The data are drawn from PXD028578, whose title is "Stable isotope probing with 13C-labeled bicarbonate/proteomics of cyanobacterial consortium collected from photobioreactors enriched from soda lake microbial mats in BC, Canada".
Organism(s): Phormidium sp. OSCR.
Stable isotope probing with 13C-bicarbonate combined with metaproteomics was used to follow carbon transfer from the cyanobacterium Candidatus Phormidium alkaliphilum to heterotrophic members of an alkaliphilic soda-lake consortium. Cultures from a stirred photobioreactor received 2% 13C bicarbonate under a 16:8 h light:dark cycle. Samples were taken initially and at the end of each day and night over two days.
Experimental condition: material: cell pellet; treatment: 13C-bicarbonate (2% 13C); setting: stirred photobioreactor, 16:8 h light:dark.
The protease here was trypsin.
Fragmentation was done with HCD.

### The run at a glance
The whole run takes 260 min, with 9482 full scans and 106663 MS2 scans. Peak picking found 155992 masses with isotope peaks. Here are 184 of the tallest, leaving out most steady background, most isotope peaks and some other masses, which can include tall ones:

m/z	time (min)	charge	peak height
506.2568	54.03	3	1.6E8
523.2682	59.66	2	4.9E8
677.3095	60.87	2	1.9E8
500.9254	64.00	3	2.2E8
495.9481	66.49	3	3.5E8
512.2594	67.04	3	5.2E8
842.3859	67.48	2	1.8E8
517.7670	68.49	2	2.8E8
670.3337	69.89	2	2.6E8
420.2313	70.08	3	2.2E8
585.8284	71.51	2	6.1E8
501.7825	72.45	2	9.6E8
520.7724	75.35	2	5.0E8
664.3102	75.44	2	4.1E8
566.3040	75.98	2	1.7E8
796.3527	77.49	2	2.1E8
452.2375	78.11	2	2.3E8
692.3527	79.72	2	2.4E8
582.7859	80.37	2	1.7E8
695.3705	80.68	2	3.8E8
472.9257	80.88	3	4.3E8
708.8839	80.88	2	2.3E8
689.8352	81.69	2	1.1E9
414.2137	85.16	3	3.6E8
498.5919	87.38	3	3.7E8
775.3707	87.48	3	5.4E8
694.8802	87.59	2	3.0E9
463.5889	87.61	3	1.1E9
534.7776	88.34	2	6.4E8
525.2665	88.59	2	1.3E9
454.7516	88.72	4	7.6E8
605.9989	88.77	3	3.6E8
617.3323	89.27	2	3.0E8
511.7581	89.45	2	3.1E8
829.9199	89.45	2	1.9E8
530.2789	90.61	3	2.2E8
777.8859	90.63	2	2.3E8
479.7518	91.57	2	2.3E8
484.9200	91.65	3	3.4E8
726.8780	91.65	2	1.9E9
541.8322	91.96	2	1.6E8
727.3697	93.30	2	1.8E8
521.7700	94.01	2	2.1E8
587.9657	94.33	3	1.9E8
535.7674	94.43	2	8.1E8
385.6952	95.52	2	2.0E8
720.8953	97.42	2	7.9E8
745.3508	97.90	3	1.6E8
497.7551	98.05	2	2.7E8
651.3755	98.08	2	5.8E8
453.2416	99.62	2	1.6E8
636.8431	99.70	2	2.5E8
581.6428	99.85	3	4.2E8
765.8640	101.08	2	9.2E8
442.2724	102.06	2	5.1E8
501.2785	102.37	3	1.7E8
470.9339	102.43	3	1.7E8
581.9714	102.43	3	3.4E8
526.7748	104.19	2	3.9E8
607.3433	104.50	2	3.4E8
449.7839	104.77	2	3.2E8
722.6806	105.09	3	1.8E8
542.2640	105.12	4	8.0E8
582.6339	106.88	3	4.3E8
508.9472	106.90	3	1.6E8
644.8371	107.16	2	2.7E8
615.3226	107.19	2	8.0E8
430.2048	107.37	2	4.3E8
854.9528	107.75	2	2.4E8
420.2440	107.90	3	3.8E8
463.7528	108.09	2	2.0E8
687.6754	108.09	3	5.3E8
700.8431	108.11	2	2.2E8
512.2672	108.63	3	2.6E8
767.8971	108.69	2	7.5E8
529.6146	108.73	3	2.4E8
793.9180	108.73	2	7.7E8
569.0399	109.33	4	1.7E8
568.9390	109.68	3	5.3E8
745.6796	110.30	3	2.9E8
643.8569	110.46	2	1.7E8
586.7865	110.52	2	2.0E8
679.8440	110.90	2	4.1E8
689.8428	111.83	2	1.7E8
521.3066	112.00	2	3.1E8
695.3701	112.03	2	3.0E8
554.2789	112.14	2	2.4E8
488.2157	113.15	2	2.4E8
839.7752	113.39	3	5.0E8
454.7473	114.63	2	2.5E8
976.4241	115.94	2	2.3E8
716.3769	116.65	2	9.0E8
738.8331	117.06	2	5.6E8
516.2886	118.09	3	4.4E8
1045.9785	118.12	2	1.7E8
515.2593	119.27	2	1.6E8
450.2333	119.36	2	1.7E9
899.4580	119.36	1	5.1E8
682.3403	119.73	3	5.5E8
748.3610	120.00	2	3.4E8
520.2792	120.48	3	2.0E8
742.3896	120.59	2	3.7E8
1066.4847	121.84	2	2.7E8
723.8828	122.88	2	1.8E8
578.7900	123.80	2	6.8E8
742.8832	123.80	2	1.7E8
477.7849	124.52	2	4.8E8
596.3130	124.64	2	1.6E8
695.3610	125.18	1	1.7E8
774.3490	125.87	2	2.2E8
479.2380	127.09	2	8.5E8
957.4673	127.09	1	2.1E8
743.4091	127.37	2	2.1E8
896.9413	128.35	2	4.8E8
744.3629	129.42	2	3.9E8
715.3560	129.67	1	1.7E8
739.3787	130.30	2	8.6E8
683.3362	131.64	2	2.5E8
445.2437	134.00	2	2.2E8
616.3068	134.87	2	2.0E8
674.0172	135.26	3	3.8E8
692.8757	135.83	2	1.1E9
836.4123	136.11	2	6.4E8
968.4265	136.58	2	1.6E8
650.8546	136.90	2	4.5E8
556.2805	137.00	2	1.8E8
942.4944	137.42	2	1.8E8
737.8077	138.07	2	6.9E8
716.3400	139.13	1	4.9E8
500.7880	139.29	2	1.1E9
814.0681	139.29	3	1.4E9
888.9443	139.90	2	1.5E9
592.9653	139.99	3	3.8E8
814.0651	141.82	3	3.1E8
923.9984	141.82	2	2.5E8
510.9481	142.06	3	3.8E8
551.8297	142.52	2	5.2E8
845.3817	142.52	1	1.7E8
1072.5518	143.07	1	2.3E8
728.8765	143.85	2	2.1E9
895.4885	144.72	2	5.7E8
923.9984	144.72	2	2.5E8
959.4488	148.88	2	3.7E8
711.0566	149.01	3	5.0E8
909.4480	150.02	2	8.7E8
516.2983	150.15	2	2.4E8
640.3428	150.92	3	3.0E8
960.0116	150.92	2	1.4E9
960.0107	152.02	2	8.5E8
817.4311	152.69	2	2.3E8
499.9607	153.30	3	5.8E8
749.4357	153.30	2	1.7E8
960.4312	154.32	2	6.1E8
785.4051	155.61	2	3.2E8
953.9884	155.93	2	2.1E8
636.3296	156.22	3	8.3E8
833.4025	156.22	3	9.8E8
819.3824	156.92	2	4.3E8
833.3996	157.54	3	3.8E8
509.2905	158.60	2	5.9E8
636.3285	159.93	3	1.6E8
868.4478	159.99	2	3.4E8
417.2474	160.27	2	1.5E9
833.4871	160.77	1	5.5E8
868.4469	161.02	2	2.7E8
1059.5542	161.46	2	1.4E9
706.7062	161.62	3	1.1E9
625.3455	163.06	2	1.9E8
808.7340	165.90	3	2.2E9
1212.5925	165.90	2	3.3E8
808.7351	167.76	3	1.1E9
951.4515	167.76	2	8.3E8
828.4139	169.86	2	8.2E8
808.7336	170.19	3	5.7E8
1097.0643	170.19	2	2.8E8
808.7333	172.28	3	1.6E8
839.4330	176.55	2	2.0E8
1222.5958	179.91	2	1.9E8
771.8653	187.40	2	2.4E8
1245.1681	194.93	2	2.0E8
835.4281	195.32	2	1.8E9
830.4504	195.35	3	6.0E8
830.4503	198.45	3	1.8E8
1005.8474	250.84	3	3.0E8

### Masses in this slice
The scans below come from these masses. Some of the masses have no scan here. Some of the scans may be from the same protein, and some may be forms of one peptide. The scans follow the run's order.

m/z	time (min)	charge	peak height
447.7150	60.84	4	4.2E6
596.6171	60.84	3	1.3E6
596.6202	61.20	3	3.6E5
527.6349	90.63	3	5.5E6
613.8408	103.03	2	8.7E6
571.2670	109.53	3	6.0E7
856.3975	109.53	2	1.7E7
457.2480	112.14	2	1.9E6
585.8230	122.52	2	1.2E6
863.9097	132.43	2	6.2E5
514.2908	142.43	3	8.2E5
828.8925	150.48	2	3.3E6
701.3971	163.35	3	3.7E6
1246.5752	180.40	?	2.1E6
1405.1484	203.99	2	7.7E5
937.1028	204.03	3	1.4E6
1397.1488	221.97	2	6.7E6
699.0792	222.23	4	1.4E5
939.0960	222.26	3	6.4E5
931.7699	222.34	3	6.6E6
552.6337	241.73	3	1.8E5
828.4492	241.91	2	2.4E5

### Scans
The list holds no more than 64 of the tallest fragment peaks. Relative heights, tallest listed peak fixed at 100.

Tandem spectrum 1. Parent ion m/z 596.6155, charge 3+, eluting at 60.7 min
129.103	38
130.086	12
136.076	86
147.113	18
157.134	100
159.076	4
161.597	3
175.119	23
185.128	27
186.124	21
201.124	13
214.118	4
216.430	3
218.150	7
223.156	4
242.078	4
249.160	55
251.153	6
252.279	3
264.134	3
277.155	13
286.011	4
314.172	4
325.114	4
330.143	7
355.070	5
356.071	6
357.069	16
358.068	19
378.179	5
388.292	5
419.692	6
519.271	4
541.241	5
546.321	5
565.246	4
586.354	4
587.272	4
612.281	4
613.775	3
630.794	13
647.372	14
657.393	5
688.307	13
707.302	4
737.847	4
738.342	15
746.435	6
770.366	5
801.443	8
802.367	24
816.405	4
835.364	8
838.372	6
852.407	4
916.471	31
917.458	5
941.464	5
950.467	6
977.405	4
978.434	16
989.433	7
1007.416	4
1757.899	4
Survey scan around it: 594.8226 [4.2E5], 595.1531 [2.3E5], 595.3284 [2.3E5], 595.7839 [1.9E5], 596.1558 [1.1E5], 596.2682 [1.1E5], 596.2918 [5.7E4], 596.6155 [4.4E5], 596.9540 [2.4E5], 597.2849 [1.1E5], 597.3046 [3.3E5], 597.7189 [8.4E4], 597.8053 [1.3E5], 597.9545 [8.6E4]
Best candidate: AIEVDERHPEAYC[+57.0215]AK - high, 99%
Fragment annotation: [(147.113, "y1"), (218.150, "y2"), (378.179, "y3"), (541.241, "y4"), (612.281, "y5"), (838.372, "y7"), (419.692, "y7++"), (630.794, "y10++"), (688.307, "y11++"), (737.847, "y12++"), (802.367, "y13++"), (185.128, "b2"), (314.172, "b3"), (950.467, "b8"), (129.103, "y1-H2O"), (130.086, "y1-NH3"), (201.124, "y2-NH3"), (157.134, "a2"), (136.076, "imm. Y")]

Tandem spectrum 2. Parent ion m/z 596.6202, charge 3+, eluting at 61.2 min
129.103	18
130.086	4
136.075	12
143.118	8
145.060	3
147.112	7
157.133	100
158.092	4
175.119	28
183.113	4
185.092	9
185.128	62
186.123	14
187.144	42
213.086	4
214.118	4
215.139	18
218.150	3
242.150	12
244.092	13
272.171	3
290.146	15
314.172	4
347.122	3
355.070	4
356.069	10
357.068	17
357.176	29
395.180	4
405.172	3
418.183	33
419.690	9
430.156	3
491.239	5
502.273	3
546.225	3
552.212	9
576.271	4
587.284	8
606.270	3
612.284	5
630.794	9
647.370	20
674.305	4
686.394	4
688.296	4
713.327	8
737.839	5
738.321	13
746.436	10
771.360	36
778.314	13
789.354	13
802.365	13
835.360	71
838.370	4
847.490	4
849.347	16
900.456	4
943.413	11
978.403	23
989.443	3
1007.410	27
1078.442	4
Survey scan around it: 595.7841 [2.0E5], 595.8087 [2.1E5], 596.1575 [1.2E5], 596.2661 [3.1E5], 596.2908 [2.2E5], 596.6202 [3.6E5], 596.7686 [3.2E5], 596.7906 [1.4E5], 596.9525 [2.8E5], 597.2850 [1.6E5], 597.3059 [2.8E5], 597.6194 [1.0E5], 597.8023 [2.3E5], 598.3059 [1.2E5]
The same precursor as scan 1. The peaks in common include that scan's y2, y5, y7, y7++, y10++, y11++, y12++ and y13++.
Best candidate: AIEVDERHPEAYC[+57.0215]AK - high, 99%
Fragment annotation: [(147.112, "y1"), (218.150, "y2"), (612.284, "y5"), (838.370, "y7"), (419.690, "y7++"), (630.794, "y10++"), (688.296, "y11++"), (737.839, "y12++"), (802.365, "y13++"), (185.128, "b2"), (314.172, "b3"), (129.103, "y1-H2O"), (130.086, "y1-NH3"), (157.133, "a2"), (136.075, "imm. Y")]

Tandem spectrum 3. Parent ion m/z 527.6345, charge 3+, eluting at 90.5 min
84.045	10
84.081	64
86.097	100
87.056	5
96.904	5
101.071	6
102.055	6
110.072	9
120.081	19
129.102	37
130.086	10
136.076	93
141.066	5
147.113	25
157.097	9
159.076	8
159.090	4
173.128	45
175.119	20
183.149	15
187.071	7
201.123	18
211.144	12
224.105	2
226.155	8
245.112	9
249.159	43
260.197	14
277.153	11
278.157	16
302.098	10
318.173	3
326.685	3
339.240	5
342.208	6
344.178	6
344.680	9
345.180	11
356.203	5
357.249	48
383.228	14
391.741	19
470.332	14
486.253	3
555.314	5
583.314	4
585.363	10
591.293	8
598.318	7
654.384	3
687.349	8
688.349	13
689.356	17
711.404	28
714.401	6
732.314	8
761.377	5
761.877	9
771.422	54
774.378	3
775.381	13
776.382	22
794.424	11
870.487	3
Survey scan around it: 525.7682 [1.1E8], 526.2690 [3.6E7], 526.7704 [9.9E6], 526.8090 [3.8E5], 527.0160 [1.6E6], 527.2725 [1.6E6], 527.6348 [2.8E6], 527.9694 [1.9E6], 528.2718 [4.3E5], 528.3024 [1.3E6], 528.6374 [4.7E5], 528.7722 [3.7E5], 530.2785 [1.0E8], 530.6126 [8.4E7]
Best candidate: KPKEDLVGEDLPLK - high, 99%
Fragment annotation: [(147.113, "y1"), (260.197, "y2"), (357.249, "y3"), (470.332, "y4"), (585.363, "y5"), (714.401, "y6"), (771.422, "y7"), (870.487, "y8"), (226.155, "b2"), (598.318, "b5"), (711.404, "b6"), (356.203, "b6++"), (129.102, "y1-H2O"), (130.086, "y1-NH3"), (339.240, "y3-H2O"), (302.098, "internal-GED"), (486.253, "internal-KEDL"), (84.045, "imm. E-H2O"), (84.081, "imm. K-NH3"), (86.097, "imm. L/I"), (102.055, "imm. E")]

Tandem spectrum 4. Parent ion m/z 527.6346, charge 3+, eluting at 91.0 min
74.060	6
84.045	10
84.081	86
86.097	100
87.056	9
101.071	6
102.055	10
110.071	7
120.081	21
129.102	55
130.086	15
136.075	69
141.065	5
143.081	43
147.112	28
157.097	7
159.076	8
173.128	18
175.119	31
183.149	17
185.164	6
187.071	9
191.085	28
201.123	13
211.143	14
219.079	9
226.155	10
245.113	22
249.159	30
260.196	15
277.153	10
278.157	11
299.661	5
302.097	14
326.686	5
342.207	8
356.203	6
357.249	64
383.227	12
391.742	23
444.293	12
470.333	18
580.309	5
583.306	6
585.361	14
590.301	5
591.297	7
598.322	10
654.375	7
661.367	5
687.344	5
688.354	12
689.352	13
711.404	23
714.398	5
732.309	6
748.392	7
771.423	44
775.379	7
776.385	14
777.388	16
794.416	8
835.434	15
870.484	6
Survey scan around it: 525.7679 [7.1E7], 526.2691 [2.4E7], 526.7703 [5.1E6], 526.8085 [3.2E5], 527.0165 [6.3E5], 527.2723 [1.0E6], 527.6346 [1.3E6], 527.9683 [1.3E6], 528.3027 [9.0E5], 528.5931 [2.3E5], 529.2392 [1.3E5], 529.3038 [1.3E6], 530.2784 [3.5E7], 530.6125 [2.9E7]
The same precursor as scan 3. Recurring here: that scan's y1, y2, y3, y4, y5, y6, y7 and y8.
Best candidate: KPKEDLVGEDLPLK - high, 99%
Fragment annotation: [(147.112, "y1"), (74.060, "y1++"), (260.196, "y2"), (357.249, "y3"), (470.333, "y4"), (585.361, "y5"), (714.398, "y6"), (771.423, "y7"), (870.484, "y8"), (226.155, "b2"), (598.322, "b5"), (299.661, "b5++"), (711.404, "b6"), (356.203, "b6++"), (129.102, "y1-H2O"), (130.086, "y1-NH3"), (580.309, "b5-H2O"), (302.097, "internal-GED"), (583.306, "internal-PKEDL"), (84.045, "imm. E-H2O"), (84.081, "imm. K-NH3"), (86.097, "imm. L/I"), (102.055, "imm. E")]

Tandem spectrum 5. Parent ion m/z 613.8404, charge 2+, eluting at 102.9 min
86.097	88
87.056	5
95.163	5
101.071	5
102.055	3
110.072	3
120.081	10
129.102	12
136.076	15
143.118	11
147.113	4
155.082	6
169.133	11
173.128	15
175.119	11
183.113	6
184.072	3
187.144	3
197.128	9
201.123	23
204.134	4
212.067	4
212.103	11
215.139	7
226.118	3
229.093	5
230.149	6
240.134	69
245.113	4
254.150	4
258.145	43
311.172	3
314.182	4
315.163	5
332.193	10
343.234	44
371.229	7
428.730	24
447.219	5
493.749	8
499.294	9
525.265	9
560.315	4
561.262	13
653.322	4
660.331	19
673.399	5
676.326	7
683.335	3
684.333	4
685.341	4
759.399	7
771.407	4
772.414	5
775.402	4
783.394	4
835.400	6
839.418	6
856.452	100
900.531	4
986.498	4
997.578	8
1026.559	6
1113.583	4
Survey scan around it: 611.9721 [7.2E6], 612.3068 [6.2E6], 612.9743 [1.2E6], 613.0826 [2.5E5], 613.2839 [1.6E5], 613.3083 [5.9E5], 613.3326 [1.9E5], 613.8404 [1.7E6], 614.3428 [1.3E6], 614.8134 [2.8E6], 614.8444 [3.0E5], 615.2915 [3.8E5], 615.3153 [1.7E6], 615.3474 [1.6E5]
Best candidate: ISGLPVVNDQGK - high, 99%
Fragment annotation: [(147.113, "y1"), (204.134, "y2"), (332.193, "y3"), (447.219, "y4"), (561.262, "y5"), (660.331, "y6"), (759.399, "y7"), (856.452, "y8"), (428.730, "y8++"), (1026.559, "y10"), (1113.583, "y11"), (201.123, "b2"), (258.145, "b3"), (371.229, "b4"), (129.102, "y1-H2O"), (314.182, "y3-H2O"), (315.163, "y3-NH3"), (839.418, "y8-NH3"), (183.113, "b2-H2O"), (240.134, "b3-H2O"), (173.128, "a2"), (230.149, "a3"), (343.234, "a4"), (169.133, "internal-PV-CO"), (197.128, "internal-PV"), (525.265, "internal-PVVND"), (653.322, "internal-PVVNDQ"), (86.097, "imm. L/I"), (87.056, "imm. N"), (101.071, "imm. Q")]

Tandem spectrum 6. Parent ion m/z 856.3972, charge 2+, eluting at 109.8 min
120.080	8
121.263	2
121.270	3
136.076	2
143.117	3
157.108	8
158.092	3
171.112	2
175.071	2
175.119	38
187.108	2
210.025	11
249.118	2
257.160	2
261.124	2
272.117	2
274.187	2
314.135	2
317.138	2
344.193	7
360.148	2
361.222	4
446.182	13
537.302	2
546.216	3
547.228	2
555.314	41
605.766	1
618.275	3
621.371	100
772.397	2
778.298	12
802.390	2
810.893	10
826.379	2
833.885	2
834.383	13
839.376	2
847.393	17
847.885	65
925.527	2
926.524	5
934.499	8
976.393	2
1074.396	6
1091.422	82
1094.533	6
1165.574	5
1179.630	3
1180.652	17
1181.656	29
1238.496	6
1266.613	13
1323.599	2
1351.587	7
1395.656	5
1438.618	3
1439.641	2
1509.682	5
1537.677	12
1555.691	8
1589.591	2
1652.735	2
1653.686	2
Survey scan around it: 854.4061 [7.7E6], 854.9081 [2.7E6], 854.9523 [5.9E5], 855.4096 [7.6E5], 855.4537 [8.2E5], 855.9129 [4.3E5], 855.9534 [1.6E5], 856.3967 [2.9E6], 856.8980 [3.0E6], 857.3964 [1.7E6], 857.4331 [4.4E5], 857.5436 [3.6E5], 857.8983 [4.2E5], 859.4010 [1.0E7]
Best candidate: RC[+57.0215]ETAC[+57.0215]PTDFLSVR - high, 99%
Fragment annotation: [(175.119, "y1"), (274.187, "y2"), (361.222, "y3"), (621.371, "y5"), (934.499, "y8"), (1094.533, "y9"), (1165.574, "y10"), (1266.613, "y11"), (1395.656, "y12"), (1555.691, "y13"), (317.138, "b2"), (446.182, "b3"), (547.228, "b4"), (618.275, "b5"), (778.298, "b6"), (976.393, "b8"), (1091.422, "b9"), (546.216, "b9++"), (1238.496, "b10"), (1351.587, "b11"), (1438.618, "b12"), (1537.677, "b13"), (157.108, "y1-H2O"), (158.092, "y1-NH3"), (257.160, "y2-NH3"), (344.193, "y3-NH3"), (1074.396, "b9-NH3"), (1509.682, "a13"), (847.393, "prec-H2O++"), (847.885, "prec-NH3++"), (187.108, "internal-SV"), (314.135, "internal-PTD"), (120.080, "imm. F")]

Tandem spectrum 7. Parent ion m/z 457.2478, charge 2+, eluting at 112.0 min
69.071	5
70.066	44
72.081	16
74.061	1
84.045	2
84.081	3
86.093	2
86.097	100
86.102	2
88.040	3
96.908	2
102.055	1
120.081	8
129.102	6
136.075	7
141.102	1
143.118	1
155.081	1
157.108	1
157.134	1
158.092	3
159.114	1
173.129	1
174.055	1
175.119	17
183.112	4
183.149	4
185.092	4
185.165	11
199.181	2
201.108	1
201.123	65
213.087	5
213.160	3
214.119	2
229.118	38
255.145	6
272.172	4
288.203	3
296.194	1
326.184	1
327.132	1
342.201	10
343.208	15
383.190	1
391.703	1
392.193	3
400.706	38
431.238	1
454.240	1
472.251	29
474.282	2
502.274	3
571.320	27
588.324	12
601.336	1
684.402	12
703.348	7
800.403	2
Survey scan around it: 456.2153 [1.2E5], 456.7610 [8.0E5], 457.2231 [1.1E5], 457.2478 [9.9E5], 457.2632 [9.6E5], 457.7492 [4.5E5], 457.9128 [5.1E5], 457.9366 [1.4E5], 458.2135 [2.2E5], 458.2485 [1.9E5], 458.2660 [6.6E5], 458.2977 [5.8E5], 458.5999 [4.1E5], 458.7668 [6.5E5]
Best candidate: IPDNWLR - high, 99%
Fragment annotation: [(175.119, "y1"), (288.203, "y2"), (474.282, "y3"), (588.324, "y4"), (703.348, "y5"), (800.403, "y6"), (400.706, "y6++"), (157.108, "y1-H2O"), (158.092, "y1-NH3"), (391.703, "y6-H2O++"), (392.193, "y6-NH3++"), (183.149, "a2"), (185.092, "internal-PD-CO"), (213.087, "internal-PD"), (70.066, "imm. P"), (86.097, "imm. L/I"), (88.040, "imm. D")]

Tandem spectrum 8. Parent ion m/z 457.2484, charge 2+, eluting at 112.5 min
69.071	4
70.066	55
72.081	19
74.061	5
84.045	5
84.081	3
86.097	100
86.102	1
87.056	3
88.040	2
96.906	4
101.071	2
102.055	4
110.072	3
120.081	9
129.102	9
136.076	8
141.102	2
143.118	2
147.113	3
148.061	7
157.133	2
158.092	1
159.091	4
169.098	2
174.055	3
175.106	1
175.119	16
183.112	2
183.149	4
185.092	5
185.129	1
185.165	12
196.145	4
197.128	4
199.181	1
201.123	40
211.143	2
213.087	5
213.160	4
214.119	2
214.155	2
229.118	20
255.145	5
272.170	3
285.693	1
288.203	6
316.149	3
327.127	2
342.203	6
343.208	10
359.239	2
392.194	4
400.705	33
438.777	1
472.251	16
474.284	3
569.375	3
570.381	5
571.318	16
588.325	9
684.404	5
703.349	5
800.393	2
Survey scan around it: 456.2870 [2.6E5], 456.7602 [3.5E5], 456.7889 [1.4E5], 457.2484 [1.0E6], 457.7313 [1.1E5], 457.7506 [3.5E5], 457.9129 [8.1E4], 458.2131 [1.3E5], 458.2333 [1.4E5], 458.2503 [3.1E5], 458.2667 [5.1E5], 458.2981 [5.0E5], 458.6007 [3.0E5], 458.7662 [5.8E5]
Same precursor as scan 7. Shared peaks include scan 7's y1, y2, y3, y4, y5, y6 and y6++.
Best candidate: IPDNWLR - high, 99%
Fragment annotation: [(175.119, "y1"), (288.203, "y2"), (474.284, "y3"), (588.325, "y4"), (703.349, "y5"), (800.393, "y6"), (400.705, "y6++"), (211.143, "b2"), (158.092, "y1-NH3"), (392.194, "y6-NH3++"), (183.149, "a2"), (185.092, "internal-PD-CO"), (213.087, "internal-PD"), (327.127, "internal-PDN"), (70.066, "imm. P"), (86.097, "imm. L/I"), (87.056, "imm. N"), (88.040, "imm. D"), (159.091, "imm. W")]

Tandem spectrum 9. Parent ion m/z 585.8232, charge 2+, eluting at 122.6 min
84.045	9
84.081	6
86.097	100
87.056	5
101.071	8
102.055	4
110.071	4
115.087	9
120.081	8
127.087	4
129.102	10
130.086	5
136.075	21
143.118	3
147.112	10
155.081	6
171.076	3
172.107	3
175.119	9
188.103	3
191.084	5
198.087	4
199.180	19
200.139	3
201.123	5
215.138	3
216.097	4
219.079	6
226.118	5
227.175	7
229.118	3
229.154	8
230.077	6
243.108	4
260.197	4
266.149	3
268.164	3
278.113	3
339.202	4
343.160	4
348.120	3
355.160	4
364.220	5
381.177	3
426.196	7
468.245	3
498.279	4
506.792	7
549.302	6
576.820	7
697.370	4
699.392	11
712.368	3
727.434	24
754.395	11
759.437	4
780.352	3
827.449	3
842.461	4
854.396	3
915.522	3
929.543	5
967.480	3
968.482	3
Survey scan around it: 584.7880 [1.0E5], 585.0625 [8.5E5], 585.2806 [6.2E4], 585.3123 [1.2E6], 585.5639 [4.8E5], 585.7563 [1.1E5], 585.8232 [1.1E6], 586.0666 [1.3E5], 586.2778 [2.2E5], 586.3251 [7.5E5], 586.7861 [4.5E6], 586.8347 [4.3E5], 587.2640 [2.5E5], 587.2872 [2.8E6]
Best candidate: QSLDPQEILK - high, 99%
Fragment annotation: [(147.112, "y1"), (260.197, "y2"), (727.434, "y6"), (364.220, "y6++"), (842.461, "y7"), (216.097, "b2"), (129.102, "y1-H2O"), (130.086, "y1-NH3"), (198.087, "b2-H2O"), (426.196, "b4-H2O"), (780.352, "b7-H2O"), (101.071, "a1"), (188.103, "a2"), (576.820, "prec-H2O++"), (199.180, "internal-IL-CO"), (201.123, "internal-SL"), (226.118, "internal-PQ"), (227.175, "internal-IL"), (229.118, "internal-LD"), (355.160, "internal-PQE"), (468.245, "internal-PQEI"), (84.045, "imm. E-H2O"), (84.081, "imm. K-NH3"), (86.097, "imm. L/I"), (102.055, "imm. E")]

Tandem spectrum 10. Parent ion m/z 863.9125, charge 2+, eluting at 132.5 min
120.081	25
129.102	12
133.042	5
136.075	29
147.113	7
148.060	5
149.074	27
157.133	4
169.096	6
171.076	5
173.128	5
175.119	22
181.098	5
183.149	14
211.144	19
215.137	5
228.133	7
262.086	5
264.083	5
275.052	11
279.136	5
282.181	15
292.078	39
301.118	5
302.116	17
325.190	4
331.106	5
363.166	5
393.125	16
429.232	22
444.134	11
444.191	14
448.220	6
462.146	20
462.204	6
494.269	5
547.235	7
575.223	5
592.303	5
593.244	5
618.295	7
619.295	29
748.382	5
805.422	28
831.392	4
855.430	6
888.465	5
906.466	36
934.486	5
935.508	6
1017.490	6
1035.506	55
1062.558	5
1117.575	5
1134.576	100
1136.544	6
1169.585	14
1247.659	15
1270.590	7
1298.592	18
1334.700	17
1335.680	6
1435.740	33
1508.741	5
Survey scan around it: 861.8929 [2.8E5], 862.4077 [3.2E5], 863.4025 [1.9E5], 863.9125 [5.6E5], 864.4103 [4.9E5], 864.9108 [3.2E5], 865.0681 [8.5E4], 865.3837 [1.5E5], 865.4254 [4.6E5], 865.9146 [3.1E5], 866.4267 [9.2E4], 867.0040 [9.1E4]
Best candidate: MC[+57.0215]TSIVETGRYPLAE - high, 99%
Fragment annotation: [(148.060, "y1"), (429.232, "y4"), (592.303, "y5"), (805.422, "y7"), (906.466, "y8"), (1035.506, "y9"), (1134.576, "y10"), (1247.659, "y11"), (1334.700, "y12"), (1435.740, "y13"), (292.078, "b2"), (393.125, "b3"), (593.244, "b5"), (1298.592, "b11"), (1508.741, "b13"), (888.465, "y8-H2O"), (1017.490, "y9-H2O"), (462.146, "b4-H2O"), (575.223, "b5-H2O"), (264.083, "a2"), (1270.590, "a11"), (183.149, "internal-PL-CO"), (211.144, "internal-PL"), (262.086, "internal-C[+57.0215]T"), (282.181, "internal-PLA"), (462.204, "internal-C[+57.0215]TSI"), (133.042, "imm. C(cam)"), (136.075, "imm. Y")]

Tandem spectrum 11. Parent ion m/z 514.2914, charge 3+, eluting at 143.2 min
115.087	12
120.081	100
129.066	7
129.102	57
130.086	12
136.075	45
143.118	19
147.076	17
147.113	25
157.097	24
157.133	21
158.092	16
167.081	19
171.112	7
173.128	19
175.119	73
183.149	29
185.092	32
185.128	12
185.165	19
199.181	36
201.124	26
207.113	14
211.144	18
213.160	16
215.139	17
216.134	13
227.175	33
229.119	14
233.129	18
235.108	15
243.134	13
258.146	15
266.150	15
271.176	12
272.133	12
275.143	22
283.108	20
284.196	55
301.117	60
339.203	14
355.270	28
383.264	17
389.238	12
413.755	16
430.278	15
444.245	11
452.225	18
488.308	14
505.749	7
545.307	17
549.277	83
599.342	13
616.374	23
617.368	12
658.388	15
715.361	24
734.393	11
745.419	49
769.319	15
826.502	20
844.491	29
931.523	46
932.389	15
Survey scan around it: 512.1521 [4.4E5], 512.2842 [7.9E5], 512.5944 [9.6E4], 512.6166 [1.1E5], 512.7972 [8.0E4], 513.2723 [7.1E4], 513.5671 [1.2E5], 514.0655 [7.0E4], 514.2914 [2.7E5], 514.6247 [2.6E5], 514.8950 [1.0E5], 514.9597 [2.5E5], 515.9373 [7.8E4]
Best candidate: SKLN[+0.9840]GVDPLQVLEK - fairly high, 90%
Fragment annotation: [(147.113, "y1"), (389.238, "y3"), (488.308, "y4"), (826.502, "y7"), (413.755, "y7++"), (216.134, "b2"), (444.245, "b4"), (715.361, "b7"), (129.102, "y1-H2O"), (130.086, "y1-NH3"), (258.146, "y2-H2O"), (599.342, "y5-NH3")]

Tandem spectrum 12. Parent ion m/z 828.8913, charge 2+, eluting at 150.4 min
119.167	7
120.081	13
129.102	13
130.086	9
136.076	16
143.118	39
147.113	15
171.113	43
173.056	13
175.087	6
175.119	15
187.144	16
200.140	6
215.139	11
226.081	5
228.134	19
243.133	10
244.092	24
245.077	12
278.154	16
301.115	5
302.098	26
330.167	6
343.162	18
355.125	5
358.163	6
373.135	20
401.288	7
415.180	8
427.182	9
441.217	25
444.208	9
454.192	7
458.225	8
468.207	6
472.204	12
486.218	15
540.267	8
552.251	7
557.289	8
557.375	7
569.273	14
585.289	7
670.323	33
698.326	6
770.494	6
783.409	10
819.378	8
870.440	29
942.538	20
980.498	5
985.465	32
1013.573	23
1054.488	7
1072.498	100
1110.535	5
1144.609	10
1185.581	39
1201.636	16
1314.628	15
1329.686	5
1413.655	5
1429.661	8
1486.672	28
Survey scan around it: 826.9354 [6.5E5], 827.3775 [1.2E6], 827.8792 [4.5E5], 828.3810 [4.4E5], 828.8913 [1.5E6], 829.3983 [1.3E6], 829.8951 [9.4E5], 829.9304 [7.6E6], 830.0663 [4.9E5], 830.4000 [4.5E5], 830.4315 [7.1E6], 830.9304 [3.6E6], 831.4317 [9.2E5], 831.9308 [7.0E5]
Best candidate: VAGDELSDSITQYMK - high, 99%
Fragment annotation: [(147.113, "y1"), (278.154, "y2"), (441.217, "y3"), (569.273, "y4"), (670.323, "y5"), (783.409, "y6"), (870.440, "y7"), (985.465, "y8"), (1072.498, "y9"), (1185.581, "y10"), (1314.628, "y11"), (1429.661, "y12"), (1486.672, "y13"), (171.113, "b2"), (228.134, "b3"), (343.162, "b4"), (472.204, "b5"), (585.289, "b6"), (129.102, "y1-H2O"), (130.086, "y1-NH3"), (552.251, "y4-NH3"), (1054.488, "y9-H2O"), (454.192, "b5-H2O"), (143.118, "a2"), (200.140, "a3"), (444.208, "a5"), (557.289, "a6"), (173.056, "internal-GD"), (187.144, "internal-IT-CO"), (215.139, "internal-IT"), (243.133, "internal-EL"), (244.092, "internal-AGD"), (245.077, "internal-DE"), (302.098, "internal-GDE"), (330.167, "internal-ELS"), (358.163, "internal-DEL"), (373.135, "internal-AGDE"), (415.180, "internal-GDEL"), (136.076, "imm. Y")]

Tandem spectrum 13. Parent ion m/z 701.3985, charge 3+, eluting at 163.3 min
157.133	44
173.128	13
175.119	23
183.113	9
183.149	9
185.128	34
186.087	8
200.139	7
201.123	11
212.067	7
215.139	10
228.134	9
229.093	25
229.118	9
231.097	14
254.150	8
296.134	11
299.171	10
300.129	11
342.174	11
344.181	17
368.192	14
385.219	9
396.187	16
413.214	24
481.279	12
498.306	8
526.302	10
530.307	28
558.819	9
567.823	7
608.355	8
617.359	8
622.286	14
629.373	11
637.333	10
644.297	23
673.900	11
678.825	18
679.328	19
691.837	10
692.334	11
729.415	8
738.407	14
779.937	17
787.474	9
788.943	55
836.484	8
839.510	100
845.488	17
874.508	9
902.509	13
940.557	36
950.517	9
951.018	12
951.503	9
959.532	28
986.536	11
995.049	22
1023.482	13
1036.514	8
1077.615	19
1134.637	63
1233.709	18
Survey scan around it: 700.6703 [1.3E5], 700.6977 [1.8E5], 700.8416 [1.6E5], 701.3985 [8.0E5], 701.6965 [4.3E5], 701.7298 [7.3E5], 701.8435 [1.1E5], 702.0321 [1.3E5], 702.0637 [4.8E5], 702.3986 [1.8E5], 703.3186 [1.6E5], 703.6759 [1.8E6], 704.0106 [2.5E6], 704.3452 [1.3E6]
Best candidate: IANNISE[+14.0157]LVGHTPLVQLNR - fairly high, 85%; else none of these - very low, 15%
Fragment annotation: [(175.119, "y1"), (530.307, "y4"), (629.373, "y5"), (839.510, "y7"), (940.557, "y8"), (1077.615, "y9"), (1134.637, "y10"), (567.823, "y10++"), (1233.709, "y11"), (617.359, "y11++"), (673.900, "y12++"), (788.943, "y14++"), (845.488, "y15++"), (902.509, "y16++"), (959.532, "y17++"), (995.049, "y18++"), (185.128, "b2"), (299.171, "b3"), (413.214, "b4"), (526.302, "b5"), (385.219, "y3-NH3"), (558.819, "y10-H2O++"), (608.355, "y11-H2O++"), (779.937, "y14-H2O++"), (836.484, "y15-H2O++"), (951.018, "y17-NH3++"), (986.536, "y18-NH3++"), (396.187, "b4-NH3"), (157.133, "a2"), (498.306, "a5"), (173.128, "internal-IS-CO"), (183.113, "internal-IS-H2O"), (186.087, "internal-AN"), (200.139, "internal-NI-CO"), (201.123, "internal-IS"), (228.134, "internal-NI"), (229.093, "internal-NN"), (231.097, "internal-SE[+14.0157]"), (296.134, "internal-GHT"), (300.129, "internal-ANN"), (342.174, "internal-NNI"), (344.181, "internal-ISE[+14.0157]")]

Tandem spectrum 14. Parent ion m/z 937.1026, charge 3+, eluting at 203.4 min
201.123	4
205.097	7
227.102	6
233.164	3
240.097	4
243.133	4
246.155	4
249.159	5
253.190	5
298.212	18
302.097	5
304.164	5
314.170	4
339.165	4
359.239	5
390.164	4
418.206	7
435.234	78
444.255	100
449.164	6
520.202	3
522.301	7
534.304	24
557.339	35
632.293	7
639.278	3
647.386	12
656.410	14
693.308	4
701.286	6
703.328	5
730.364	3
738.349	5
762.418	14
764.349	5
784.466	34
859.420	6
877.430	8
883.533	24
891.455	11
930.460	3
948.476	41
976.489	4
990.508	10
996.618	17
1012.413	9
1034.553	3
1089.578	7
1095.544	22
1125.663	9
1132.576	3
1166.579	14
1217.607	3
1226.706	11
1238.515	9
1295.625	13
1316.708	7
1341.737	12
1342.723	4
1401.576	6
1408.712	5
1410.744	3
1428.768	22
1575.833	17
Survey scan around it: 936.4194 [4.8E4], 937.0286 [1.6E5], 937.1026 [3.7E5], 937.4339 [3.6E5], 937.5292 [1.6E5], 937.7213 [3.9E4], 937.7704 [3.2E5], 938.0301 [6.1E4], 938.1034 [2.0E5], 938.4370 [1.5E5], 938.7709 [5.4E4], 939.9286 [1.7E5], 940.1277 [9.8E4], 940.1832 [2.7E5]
Best candidate: GFVSTM[+15.9949]VNC[+57.0215]PEYIEAFGEDIVPYR - high, 99%
Fragment annotation: [(435.234, "y3"), (534.304, "y4"), (647.386, "y5"), (762.418, "y6"), (891.455, "y7"), (948.476, "y8"), (1095.544, "y9"), (1166.579, "y10"), (1295.625, "y11"), (1408.712, "y12"), (205.097, "b2"), (304.164, "b3"), (639.278, "b6"), (738.349, "b7"), (1012.413, "b9"), (1238.515, "b11"), (1401.576, "b12"), (418.206, "y3-NH3"), (930.460, "y8-H2O"), (302.097, "internal-GED"), (314.170, "internal-IEA"), (390.164, "internal-PEY"), (449.164, "internal-FGED"), (632.293, "internal-PEYIE"), (703.328, "internal-PEYIEA")]

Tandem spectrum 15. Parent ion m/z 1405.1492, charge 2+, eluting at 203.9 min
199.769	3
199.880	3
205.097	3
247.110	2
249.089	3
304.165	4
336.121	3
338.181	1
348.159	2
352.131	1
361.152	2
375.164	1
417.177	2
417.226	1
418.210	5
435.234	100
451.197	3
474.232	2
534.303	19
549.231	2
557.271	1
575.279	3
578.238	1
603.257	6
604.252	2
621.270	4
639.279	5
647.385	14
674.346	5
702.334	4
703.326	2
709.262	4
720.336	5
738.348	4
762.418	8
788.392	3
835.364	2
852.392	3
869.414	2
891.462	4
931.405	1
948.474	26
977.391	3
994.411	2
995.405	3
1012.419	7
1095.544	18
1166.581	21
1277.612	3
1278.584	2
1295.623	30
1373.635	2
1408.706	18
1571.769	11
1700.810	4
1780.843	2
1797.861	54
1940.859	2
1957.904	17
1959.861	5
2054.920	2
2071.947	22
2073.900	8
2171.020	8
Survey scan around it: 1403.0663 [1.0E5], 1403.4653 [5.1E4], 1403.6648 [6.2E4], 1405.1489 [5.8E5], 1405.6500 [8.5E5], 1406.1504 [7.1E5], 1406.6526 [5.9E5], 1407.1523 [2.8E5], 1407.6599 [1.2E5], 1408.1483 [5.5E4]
The same neutral mass as scan 14, at another charge and at about the same time. The peaks in common include scan 14's y5, y6, y7, y8, y9, y10, y11 and y12.
Best candidate: GFVSTM[+15.9949]VNC[+57.0215]PEYIEAFGEDIVPYR - high, 99%
Fragment annotation: [(338.181, "y2"), (435.234, "y3"), (534.303, "y4"), (647.385, "y5"), (762.418, "y6"), (891.462, "y7"), (948.474, "y8"), (1095.544, "y9"), (1166.581, "y10"), (1295.623, "y11"), (1408.706, "y12"), (1571.769, "y13"), (1700.810, "y14"), (1797.861, "y15"), (1957.904, "y16"), (2071.947, "y17"), (2171.020, "y18"), (205.097, "b2"), (304.165, "b3"), (639.279, "b6"), (738.348, "b7"), (852.392, "b8"), (1012.419, "b9"), (417.226, "y3-H2O"), (418.210, "y3-NH3"), (1277.612, "y11-H2O"), (1780.843, "y15-NH3"), (1940.859, "y16-NH3"), (2054.920, "y17-NH3"), (474.232, "b5-H2O"), (575.279, "b6-CH4SO"), (621.270, "b6-H2O"), (674.346, "b7-CH4SO"), (720.336, "b7-H2O"), (788.392, "b8-CH4SO"), (835.364, "b8-NH3"), (994.411, "b9-H2O"), (247.110, "internal-M[+15.9949]V"), (249.089, "internal-TM[+15.9949]"), (336.121, "internal-STM[+15.9949]"), (348.159, "internal-TM[+15.9949]V"), (361.152, "internal-M[+15.9949]VN"), (703.326, "internal-PEYIEA")]

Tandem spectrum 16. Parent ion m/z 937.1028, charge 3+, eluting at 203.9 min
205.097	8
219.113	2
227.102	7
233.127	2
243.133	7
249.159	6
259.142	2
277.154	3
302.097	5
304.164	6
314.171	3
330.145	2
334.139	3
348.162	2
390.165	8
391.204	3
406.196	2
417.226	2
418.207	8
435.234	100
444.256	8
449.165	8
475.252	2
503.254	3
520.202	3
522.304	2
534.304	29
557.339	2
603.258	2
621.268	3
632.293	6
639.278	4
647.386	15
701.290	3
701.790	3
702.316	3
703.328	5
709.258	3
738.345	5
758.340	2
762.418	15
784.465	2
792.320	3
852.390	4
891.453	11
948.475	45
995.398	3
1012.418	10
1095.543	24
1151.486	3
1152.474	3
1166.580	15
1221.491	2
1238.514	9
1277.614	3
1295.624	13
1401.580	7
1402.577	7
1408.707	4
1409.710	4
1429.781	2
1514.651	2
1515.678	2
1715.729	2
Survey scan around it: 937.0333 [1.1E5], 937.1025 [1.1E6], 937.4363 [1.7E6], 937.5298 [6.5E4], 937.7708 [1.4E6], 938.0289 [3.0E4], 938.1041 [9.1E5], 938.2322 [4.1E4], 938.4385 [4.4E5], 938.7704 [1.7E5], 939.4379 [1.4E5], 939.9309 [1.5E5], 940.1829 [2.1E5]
The same precursor as scan 14. Shared peaks include scan 14's y5, y6, y7, y8, y9, y10, y11 and y12.
Best candidate: GFVSTM[+15.9949]VNC[+57.0215]PEYIEAFGEDIVPYR - high, 99%
Fragment annotation: [(435.234, "y3"), (534.304, "y4"), (647.386, "y5"), (762.418, "y6"), (891.453, "y7"), (948.475, "y8"), (1095.543, "y9"), (1166.580, "y10"), (1295.624, "y11"), (1408.707, "y12"), (205.097, "b2"), (304.164, "b3"), (639.278, "b6"), (738.345, "b7"), (852.390, "b8"), (1012.418, "b9"), (1238.514, "b11"), (1401.580, "b12"), (1514.651, "b13"), (417.226, "y3-H2O"), (418.207, "y3-NH3"), (259.142, "y4-NH3++"), (1277.614, "y11-H2O"), (621.268, "b6-H2O"), (995.398, "b9-NH3"), (1221.491, "b11-NH3"), (219.113, "internal-AF"), (227.102, "internal-PE"), (243.133, "internal-IE"), (249.159, "internal-YI-CO"), (277.154, "internal-YI"), (302.097, "internal-GED"), (314.171, "internal-IEA"), (334.139, "internal-FGE"), (390.165, "internal-PEY"), (406.196, "internal-EYI"), (449.165, "internal-FGED"), (632.293, "internal-PEYIE"), (703.328, "internal-PEYIEA"), (1402.577, "b12 isotope"), (1409.710, "y12 isotope")]

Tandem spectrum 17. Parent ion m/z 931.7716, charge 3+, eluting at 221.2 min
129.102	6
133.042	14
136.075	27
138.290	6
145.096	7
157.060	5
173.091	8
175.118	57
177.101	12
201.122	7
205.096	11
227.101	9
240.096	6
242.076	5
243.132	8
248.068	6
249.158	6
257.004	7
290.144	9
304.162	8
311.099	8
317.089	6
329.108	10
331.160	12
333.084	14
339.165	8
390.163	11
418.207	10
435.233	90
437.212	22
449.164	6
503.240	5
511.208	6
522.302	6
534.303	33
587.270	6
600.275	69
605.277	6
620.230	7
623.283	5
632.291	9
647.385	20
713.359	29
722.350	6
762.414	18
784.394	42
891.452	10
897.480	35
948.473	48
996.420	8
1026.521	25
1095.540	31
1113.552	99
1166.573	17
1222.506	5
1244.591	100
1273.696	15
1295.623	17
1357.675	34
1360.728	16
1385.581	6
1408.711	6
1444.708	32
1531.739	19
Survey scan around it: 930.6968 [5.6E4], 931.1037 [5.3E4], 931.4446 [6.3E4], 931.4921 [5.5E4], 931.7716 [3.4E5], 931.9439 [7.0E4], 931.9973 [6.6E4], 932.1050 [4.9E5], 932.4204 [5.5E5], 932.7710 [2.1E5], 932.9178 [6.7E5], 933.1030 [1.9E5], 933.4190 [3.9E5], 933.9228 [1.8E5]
Relative to scan 15, the neutral mass is about 15.99 Da lighter. Shared peaks include scan 15's y5, y6, y7, y8, y9, y10, y11 and y12. Moved by the same mass: that scan's b6 to 623.283, b7 to 722.350, b9 to 996.420.
Best candidate: GFVSTMVNC[+57.0215]PEYIEAFGEDIVPYR - high, 99%
Fragment annotation: [(175.118, "y1"), (435.233, "y3"), (534.303, "y4"), (647.385, "y5"), (762.414, "y6"), (891.452, "y7"), (948.473, "y8"), (1095.540, "y9"), (1166.573, "y10"), (1295.623, "y11"), (1408.711, "y12"), (205.096, "b2"), (304.162, "b3"), (623.283, "b6"), (722.350, "b7"), (996.420, "b9"), (1222.506, "b11"), (1385.581, "b12"), (418.207, "y3-NH3"), (605.277, "b6-H2O"), (177.101, "a2"), (390.163, "internal-PEY"), (449.164, "internal-FGED"), (632.291, "internal-PEYIE"), (133.042, "imm. C(cam)"), (136.075, "imm. Y")]

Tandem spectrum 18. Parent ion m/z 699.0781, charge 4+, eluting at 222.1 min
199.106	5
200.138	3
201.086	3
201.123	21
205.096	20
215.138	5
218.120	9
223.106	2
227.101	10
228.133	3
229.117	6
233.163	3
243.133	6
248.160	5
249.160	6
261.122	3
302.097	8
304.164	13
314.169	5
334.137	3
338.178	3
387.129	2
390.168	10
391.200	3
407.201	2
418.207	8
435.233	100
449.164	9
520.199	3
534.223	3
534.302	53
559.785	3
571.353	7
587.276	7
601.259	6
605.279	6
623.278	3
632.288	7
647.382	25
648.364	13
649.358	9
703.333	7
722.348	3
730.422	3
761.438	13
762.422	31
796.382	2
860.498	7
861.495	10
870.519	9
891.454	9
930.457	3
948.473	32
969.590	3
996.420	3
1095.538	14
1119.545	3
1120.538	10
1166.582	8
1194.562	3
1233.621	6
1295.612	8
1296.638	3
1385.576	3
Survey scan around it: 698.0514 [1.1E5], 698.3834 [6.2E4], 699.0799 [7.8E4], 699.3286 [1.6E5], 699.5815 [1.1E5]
The same neutral mass as scan 17, at another charge. Recurring here: that scan's y4, y5, y6, y7, y8, y9, y10 and y11.
Best candidate: GFVSTMVNC[+57.0215]PEYIEAFGEDIVPYR - high, 99%
Fragment annotation: [(338.178, "y2"), (435.233, "y3"), (218.120, "y3++"), (534.302, "y4"), (647.382, "y5"), (762.422, "y6"), (891.454, "y7"), (948.473, "y8"), (1095.538, "y9"), (1166.582, "y10"), (1295.612, "y11"), (205.096, "b2"), (304.164, "b3"), (391.200, "b4"), (623.278, "b6"), (722.348, "b7"), (996.420, "b9"), (1385.576, "b12"), (418.207, "y3-NH3"), (930.457, "y8-H2O"), (605.279, "b6-H2O"), (199.106, "internal-PE-CO"), (201.086, "internal-EA"), (201.123, "internal-DI-CO"), (215.138, "internal-IE-CO"), (227.101, "internal-PE"), (229.117, "internal-DI"), (243.133, "internal-IE"), (261.122, "internal-PY"), (302.097, "internal-GED"), (314.169, "internal-IEA"), (334.137, "internal-FGE"), (387.129, "internal-C[+57.0215]PE"), (449.164, "internal-FGED"), (632.288, "internal-PEYIE")]
Likely co-fragmented peptide: KQFINVMEELVLSEAITK (3+), giving y2 248.160, b6 730.422, y7 761.438, y8 860.498, b9 1119.545

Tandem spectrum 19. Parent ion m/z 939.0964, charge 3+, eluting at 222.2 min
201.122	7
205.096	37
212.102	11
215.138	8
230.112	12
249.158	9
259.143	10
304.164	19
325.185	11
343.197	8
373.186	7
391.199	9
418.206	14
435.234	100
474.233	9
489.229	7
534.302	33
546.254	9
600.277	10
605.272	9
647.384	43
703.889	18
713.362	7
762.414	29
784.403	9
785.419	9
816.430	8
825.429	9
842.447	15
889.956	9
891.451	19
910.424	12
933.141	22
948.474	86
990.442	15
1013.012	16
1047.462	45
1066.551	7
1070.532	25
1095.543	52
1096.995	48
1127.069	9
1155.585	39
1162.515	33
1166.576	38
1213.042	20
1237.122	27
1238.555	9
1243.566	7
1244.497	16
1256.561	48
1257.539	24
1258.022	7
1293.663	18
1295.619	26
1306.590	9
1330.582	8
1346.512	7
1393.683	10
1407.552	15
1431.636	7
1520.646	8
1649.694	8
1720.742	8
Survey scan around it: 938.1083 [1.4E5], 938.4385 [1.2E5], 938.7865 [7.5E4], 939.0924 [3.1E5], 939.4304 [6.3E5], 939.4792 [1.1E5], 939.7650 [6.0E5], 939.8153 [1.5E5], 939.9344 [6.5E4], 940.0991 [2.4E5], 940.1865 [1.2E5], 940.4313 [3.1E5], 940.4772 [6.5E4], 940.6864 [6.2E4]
Compared with scan 17, this peptide measures about 21.97 Da heavier. Shared peaks include scan 17's y4, y5, y6, y7, y8, y9, y10 and y11. Moved by the same mass: that scan's b11 to 1244.497, b12 to 1407.552.
Best candidate: GFVSTMVNC[+57.0215]PEYIEAFGEDIVPYR plus a sodium ion in place of a proton (+21.982 Da), site not determined - fairly high, 90%
Fragment annotation: [(435.234, "y3"), (534.302, "y4"), (647.384, "y5"), (762.414, "y6"), (891.451, "y7"), (948.474, "y8"), (1095.543, "y9"), (1166.576, "y10"), (1295.619, "y11"), (910.424, "y15++"), (990.442, "y16++"), (1047.462, "y17++"), (1096.995, "y18++"), (1162.515, "y19++"), (1213.042, "y20++"), (1256.561, "y21++"), (205.096, "b2"), (304.164, "b3"), (391.199, "b4"), (1244.497, "b11"), (1407.552, "b12"), (1520.646, "b13"), (1649.694, "b14"), (1720.742, "b15"), (418.206, "y3-NH3"), (259.143, "y4-NH3++"), (373.186, "b4-H2O"), (474.233, "b5-H2O"), (605.272, "b6-H2O")]

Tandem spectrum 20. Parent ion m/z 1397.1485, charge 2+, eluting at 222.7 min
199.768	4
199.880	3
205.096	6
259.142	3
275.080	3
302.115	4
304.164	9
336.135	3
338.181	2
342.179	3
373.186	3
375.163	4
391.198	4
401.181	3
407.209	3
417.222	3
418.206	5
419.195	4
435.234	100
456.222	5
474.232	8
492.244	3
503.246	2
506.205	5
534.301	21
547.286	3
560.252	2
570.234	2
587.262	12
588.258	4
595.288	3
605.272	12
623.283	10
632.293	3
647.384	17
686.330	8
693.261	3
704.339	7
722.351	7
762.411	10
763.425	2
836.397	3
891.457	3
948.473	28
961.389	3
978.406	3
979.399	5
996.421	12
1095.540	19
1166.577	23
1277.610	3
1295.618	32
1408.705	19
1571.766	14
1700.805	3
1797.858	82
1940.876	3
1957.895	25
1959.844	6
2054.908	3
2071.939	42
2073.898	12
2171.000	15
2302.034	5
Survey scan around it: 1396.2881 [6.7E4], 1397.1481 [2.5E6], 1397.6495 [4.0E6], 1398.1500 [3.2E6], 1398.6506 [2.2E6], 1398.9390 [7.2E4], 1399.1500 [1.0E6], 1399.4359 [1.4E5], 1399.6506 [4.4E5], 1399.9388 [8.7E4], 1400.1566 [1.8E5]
The same neutral mass as scan 18, in a different charge state. The peaks in common include that scan's y4, y5, y6, y7, y8, y9, y10 and y11.
Best candidate: GFVSTMVNC[+57.0215]PEYIEAFGEDIVPYR - high, 99%
Fragment annotation: [(338.181, "y2"), (435.234, "y3"), (534.301, "y4"), (647.384, "y5"), (762.411, "y6"), (891.457, "y7"), (948.473, "y8"), (1095.540, "y9"), (1166.577, "y10"), (1295.618, "y11"), (1408.705, "y12"), (1571.766, "y13"), (1700.805, "y14"), (1797.858, "y15"), (1957.895, "y16"), (2071.939, "y17"), (2171.000, "y18"), (2302.034, "y19"), (205.096, "b2"), (304.164, "b3"), (391.198, "b4"), (492.244, "b5"), (623.283, "b6"), (722.351, "b7"), (836.397, "b8"), (996.421, "b9"), (417.222, "y3-H2O"), (418.206, "y3-NH3"), (1277.610, "y11-H2O"), (1940.876, "y16-NH3"), (2054.908, "y17-NH3"), (373.186, "b4-H2O"), (474.232, "b5-H2O"), (605.272, "b6-H2O"), (704.339, "b7-H2O"), (978.406, "b9-H2O"), (979.399, "b9-NH3"), (595.288, "a6"), (275.080, "internal-NC[+57.0215]"), (419.195, "internal-VSTM"), (503.246, "internal-PEYI"), (632.293, "internal-PEYIE")]

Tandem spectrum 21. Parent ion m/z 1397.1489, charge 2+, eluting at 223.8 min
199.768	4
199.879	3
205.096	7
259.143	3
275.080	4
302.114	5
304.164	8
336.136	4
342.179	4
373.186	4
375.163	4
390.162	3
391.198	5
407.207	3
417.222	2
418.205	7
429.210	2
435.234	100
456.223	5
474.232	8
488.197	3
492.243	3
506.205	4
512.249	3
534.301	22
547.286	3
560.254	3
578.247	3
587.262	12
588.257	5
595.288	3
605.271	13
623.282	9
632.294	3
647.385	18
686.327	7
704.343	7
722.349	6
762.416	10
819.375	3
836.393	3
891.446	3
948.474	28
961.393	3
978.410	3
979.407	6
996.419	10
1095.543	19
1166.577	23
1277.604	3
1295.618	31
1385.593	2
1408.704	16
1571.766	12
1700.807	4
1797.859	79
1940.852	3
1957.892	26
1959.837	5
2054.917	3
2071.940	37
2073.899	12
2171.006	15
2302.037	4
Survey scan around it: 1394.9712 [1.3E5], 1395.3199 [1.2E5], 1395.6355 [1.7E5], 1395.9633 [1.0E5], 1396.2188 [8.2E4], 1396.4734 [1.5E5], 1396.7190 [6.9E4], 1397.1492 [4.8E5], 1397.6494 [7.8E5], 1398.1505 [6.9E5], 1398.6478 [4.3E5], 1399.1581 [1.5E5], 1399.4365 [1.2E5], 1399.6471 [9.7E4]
Same neutral mass as scan 18, in a different charge state, but 2 min later. The peaks in common include that scan's y4, y5, y6, y7, y8, y9, y10 and y11.
Best candidate: GFVSTMVNC[+57.0215]PEYIEAFGEDIVPYR - high, 99%
Fragment annotation: [(435.234, "y3"), (534.301, "y4"), (647.385, "y5"), (762.416, "y6"), (891.446, "y7"), (948.474, "y8"), (1095.543, "y9"), (1166.577, "y10"), (1295.618, "y11"), (1408.704, "y12"), (1571.766, "y13"), (1700.807, "y14"), (1797.859, "y15"), (1957.892, "y16"), (2071.940, "y17"), (2171.006, "y18"), (2302.037, "y19"), (205.096, "b2"), (304.164, "b3"), (391.198, "b4"), (492.243, "b5"), (623.282, "b6"), (722.349, "b7"), (836.393, "b8"), (996.419, "b9"), (1385.593, "b12"), (417.222, "y3-H2O"), (418.205, "y3-NH3"), (1277.604, "y11-H2O"), (1940.852, "y16-NH3"), (2054.917, "y17-NH3"), (373.186, "b4-H2O"), (474.232, "b5-H2O"), (605.271, "b6-H2O"), (704.343, "b7-H2O"), (819.375, "b8-NH3"), (978.410, "b9-H2O"), (595.288, "a6"), (275.080, "internal-NC[+57.0215]"), (390.162, "internal-PEY"), (632.294, "internal-PEYIE")]

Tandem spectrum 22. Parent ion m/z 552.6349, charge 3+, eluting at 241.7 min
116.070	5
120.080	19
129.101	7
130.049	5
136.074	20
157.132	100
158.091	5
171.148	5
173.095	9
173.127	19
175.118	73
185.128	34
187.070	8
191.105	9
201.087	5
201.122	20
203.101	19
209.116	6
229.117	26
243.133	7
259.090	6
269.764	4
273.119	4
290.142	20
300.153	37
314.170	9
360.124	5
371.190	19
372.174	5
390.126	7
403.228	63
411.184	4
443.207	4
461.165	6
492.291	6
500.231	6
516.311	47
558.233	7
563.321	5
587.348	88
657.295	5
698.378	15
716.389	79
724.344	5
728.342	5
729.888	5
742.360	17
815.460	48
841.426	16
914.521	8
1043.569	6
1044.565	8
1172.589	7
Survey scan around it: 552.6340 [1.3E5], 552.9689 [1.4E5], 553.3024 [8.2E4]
Best candidate: AIDALEEVVEALIDR - high, 99%
Fragment annotation: [(175.118, "y1"), (290.142, "y2"), (403.228, "y3"), (516.311, "y4"), (587.348, "y5"), (716.389, "y6"), (815.460, "y7"), (914.521, "y8"), (1043.569, "y9"), (185.128, "b2"), (300.153, "b3"), (371.190, "b4"), (742.360, "b7"), (841.426, "b8"), (158.091, "y1-NH3"), (273.119, "y2-NH3"), (698.378, "y6-H2O"), (724.344, "b7-H2O"), (157.132, "a2"), (187.070, "internal-DA"), (201.087, "internal-EA"), (201.122, "internal-ID-CO"), (229.117, "internal-ID"), (243.133, "internal-LE"), (259.090, "internal-EE"), (314.170, "internal-ALE"), (372.174, "internal-LEE"), (443.207, "internal-ALEE"), (1044.565, "y9 isotope")]

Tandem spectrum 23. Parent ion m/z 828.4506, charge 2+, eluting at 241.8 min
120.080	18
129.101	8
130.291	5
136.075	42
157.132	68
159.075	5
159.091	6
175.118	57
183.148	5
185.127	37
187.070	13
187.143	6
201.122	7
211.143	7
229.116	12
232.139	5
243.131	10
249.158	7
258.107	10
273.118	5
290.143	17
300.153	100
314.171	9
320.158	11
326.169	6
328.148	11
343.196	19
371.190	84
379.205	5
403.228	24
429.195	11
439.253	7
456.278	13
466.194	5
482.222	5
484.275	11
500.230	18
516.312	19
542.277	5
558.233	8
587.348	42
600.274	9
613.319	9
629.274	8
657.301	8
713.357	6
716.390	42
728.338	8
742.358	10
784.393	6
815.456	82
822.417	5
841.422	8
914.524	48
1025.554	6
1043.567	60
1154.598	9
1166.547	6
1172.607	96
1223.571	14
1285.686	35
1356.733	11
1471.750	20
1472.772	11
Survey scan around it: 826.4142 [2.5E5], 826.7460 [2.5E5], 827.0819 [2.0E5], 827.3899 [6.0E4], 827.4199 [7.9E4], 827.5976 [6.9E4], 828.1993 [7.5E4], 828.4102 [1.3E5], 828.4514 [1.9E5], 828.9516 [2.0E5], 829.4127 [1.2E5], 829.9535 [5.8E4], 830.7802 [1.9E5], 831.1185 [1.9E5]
Same neutral mass as scan 22, in a different charge state and at about the same time. The peaks in common include that scan's y2, y3, y4, y5, y6, y7, y8 and y9.
Best candidate: AIDALEEVVEALIDR - fairly high, 90%
Fragment annotation: [(175.118, "y1"), (290.143, "y2"), (403.228, "y3"), (516.312, "y4"), (587.348, "y5"), (716.390, "y6"), (815.456, "y7"), (914.524, "y8"), (1043.567, "y9"), (1172.607, "y10"), (1285.686, "y11"), (1356.733, "y12"), (1471.750, "y13"), (185.127, "b2"), (300.153, "b3"), (371.190, "b4"), (484.275, "b5"), (613.319, "b6"), (742.358, "b7"), (841.422, "b8"), (273.118, "y2-NH3"), (1025.554, "y9-H2O"), (1154.598, "y10-H2O"), (157.132, "a2"), (343.196, "a4"), (456.278, "a5"), (159.075, "internal-DA-CO"), (187.070, "internal-DA"), (201.122, "internal-ID-CO"), (229.116, "internal-ID"), (243.131, "internal-LE"), (314.171, "internal-ALE"), (429.195, "internal-DALE")]

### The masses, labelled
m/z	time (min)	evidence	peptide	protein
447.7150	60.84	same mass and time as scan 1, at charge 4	AIEVDERHPEAYC[+57.0215]AK	-
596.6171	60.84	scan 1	AIEVDERHPEAYC[+57.0215]AK	-
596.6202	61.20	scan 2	AIEVDERHPEAYC[+57.0215]AK	-
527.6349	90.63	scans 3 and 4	KPKEDLVGEDLPLK	30S ribosomal protein S1 (A0A1U7J9X2)
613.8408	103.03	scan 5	ISGLPVVNDQGK	-
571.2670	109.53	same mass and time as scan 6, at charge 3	RC[+57.0215]ETAC[+57.0215]PTDFLSVR	-
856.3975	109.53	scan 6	RC[+57.0215]ETAC[+57.0215]PTDFLSVR	-
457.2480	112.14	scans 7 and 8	IPDNWLR	-
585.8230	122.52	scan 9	QSLDPQEILK	-
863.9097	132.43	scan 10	MC[+57.0215]TSIVETGRYPLAE	-
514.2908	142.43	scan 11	SKLN[+0.9840]GVDPLQVLEK	-
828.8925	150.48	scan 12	VAGDELSDSITQYMK	-
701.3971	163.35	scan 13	IANNISE[+14.0157]LVGHTPLVQLNR	-
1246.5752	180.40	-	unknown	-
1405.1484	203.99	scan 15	GFVSTM[+15.9949]VNC[+57.0215]PEYIEAFGEDIVPYR	-
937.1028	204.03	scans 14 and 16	GFVSTM[+15.9949]VNC[+57.0215]PEYIEAFGEDIVPYR	-
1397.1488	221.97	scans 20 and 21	GFVSTMVNC[+57.0215]PEYIEAFGEDIVPYR	-
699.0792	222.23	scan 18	GFVSTMVNC[+57.0215]PEYIEAFGEDIVPYR	-
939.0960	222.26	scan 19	GFVSTMVNC[+57.0215]PEYIEAFGEDIVPYR, carrying a sodium ion in place of a proton (+21.982 Da) at an undetermined site	-
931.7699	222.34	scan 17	GFVSTMVNC[+57.0215]PEYIEAFGEDIVPYR	-
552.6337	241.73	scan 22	AIDALEEVVEALIDR	-
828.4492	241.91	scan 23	AIDALEEVVEALIDR	-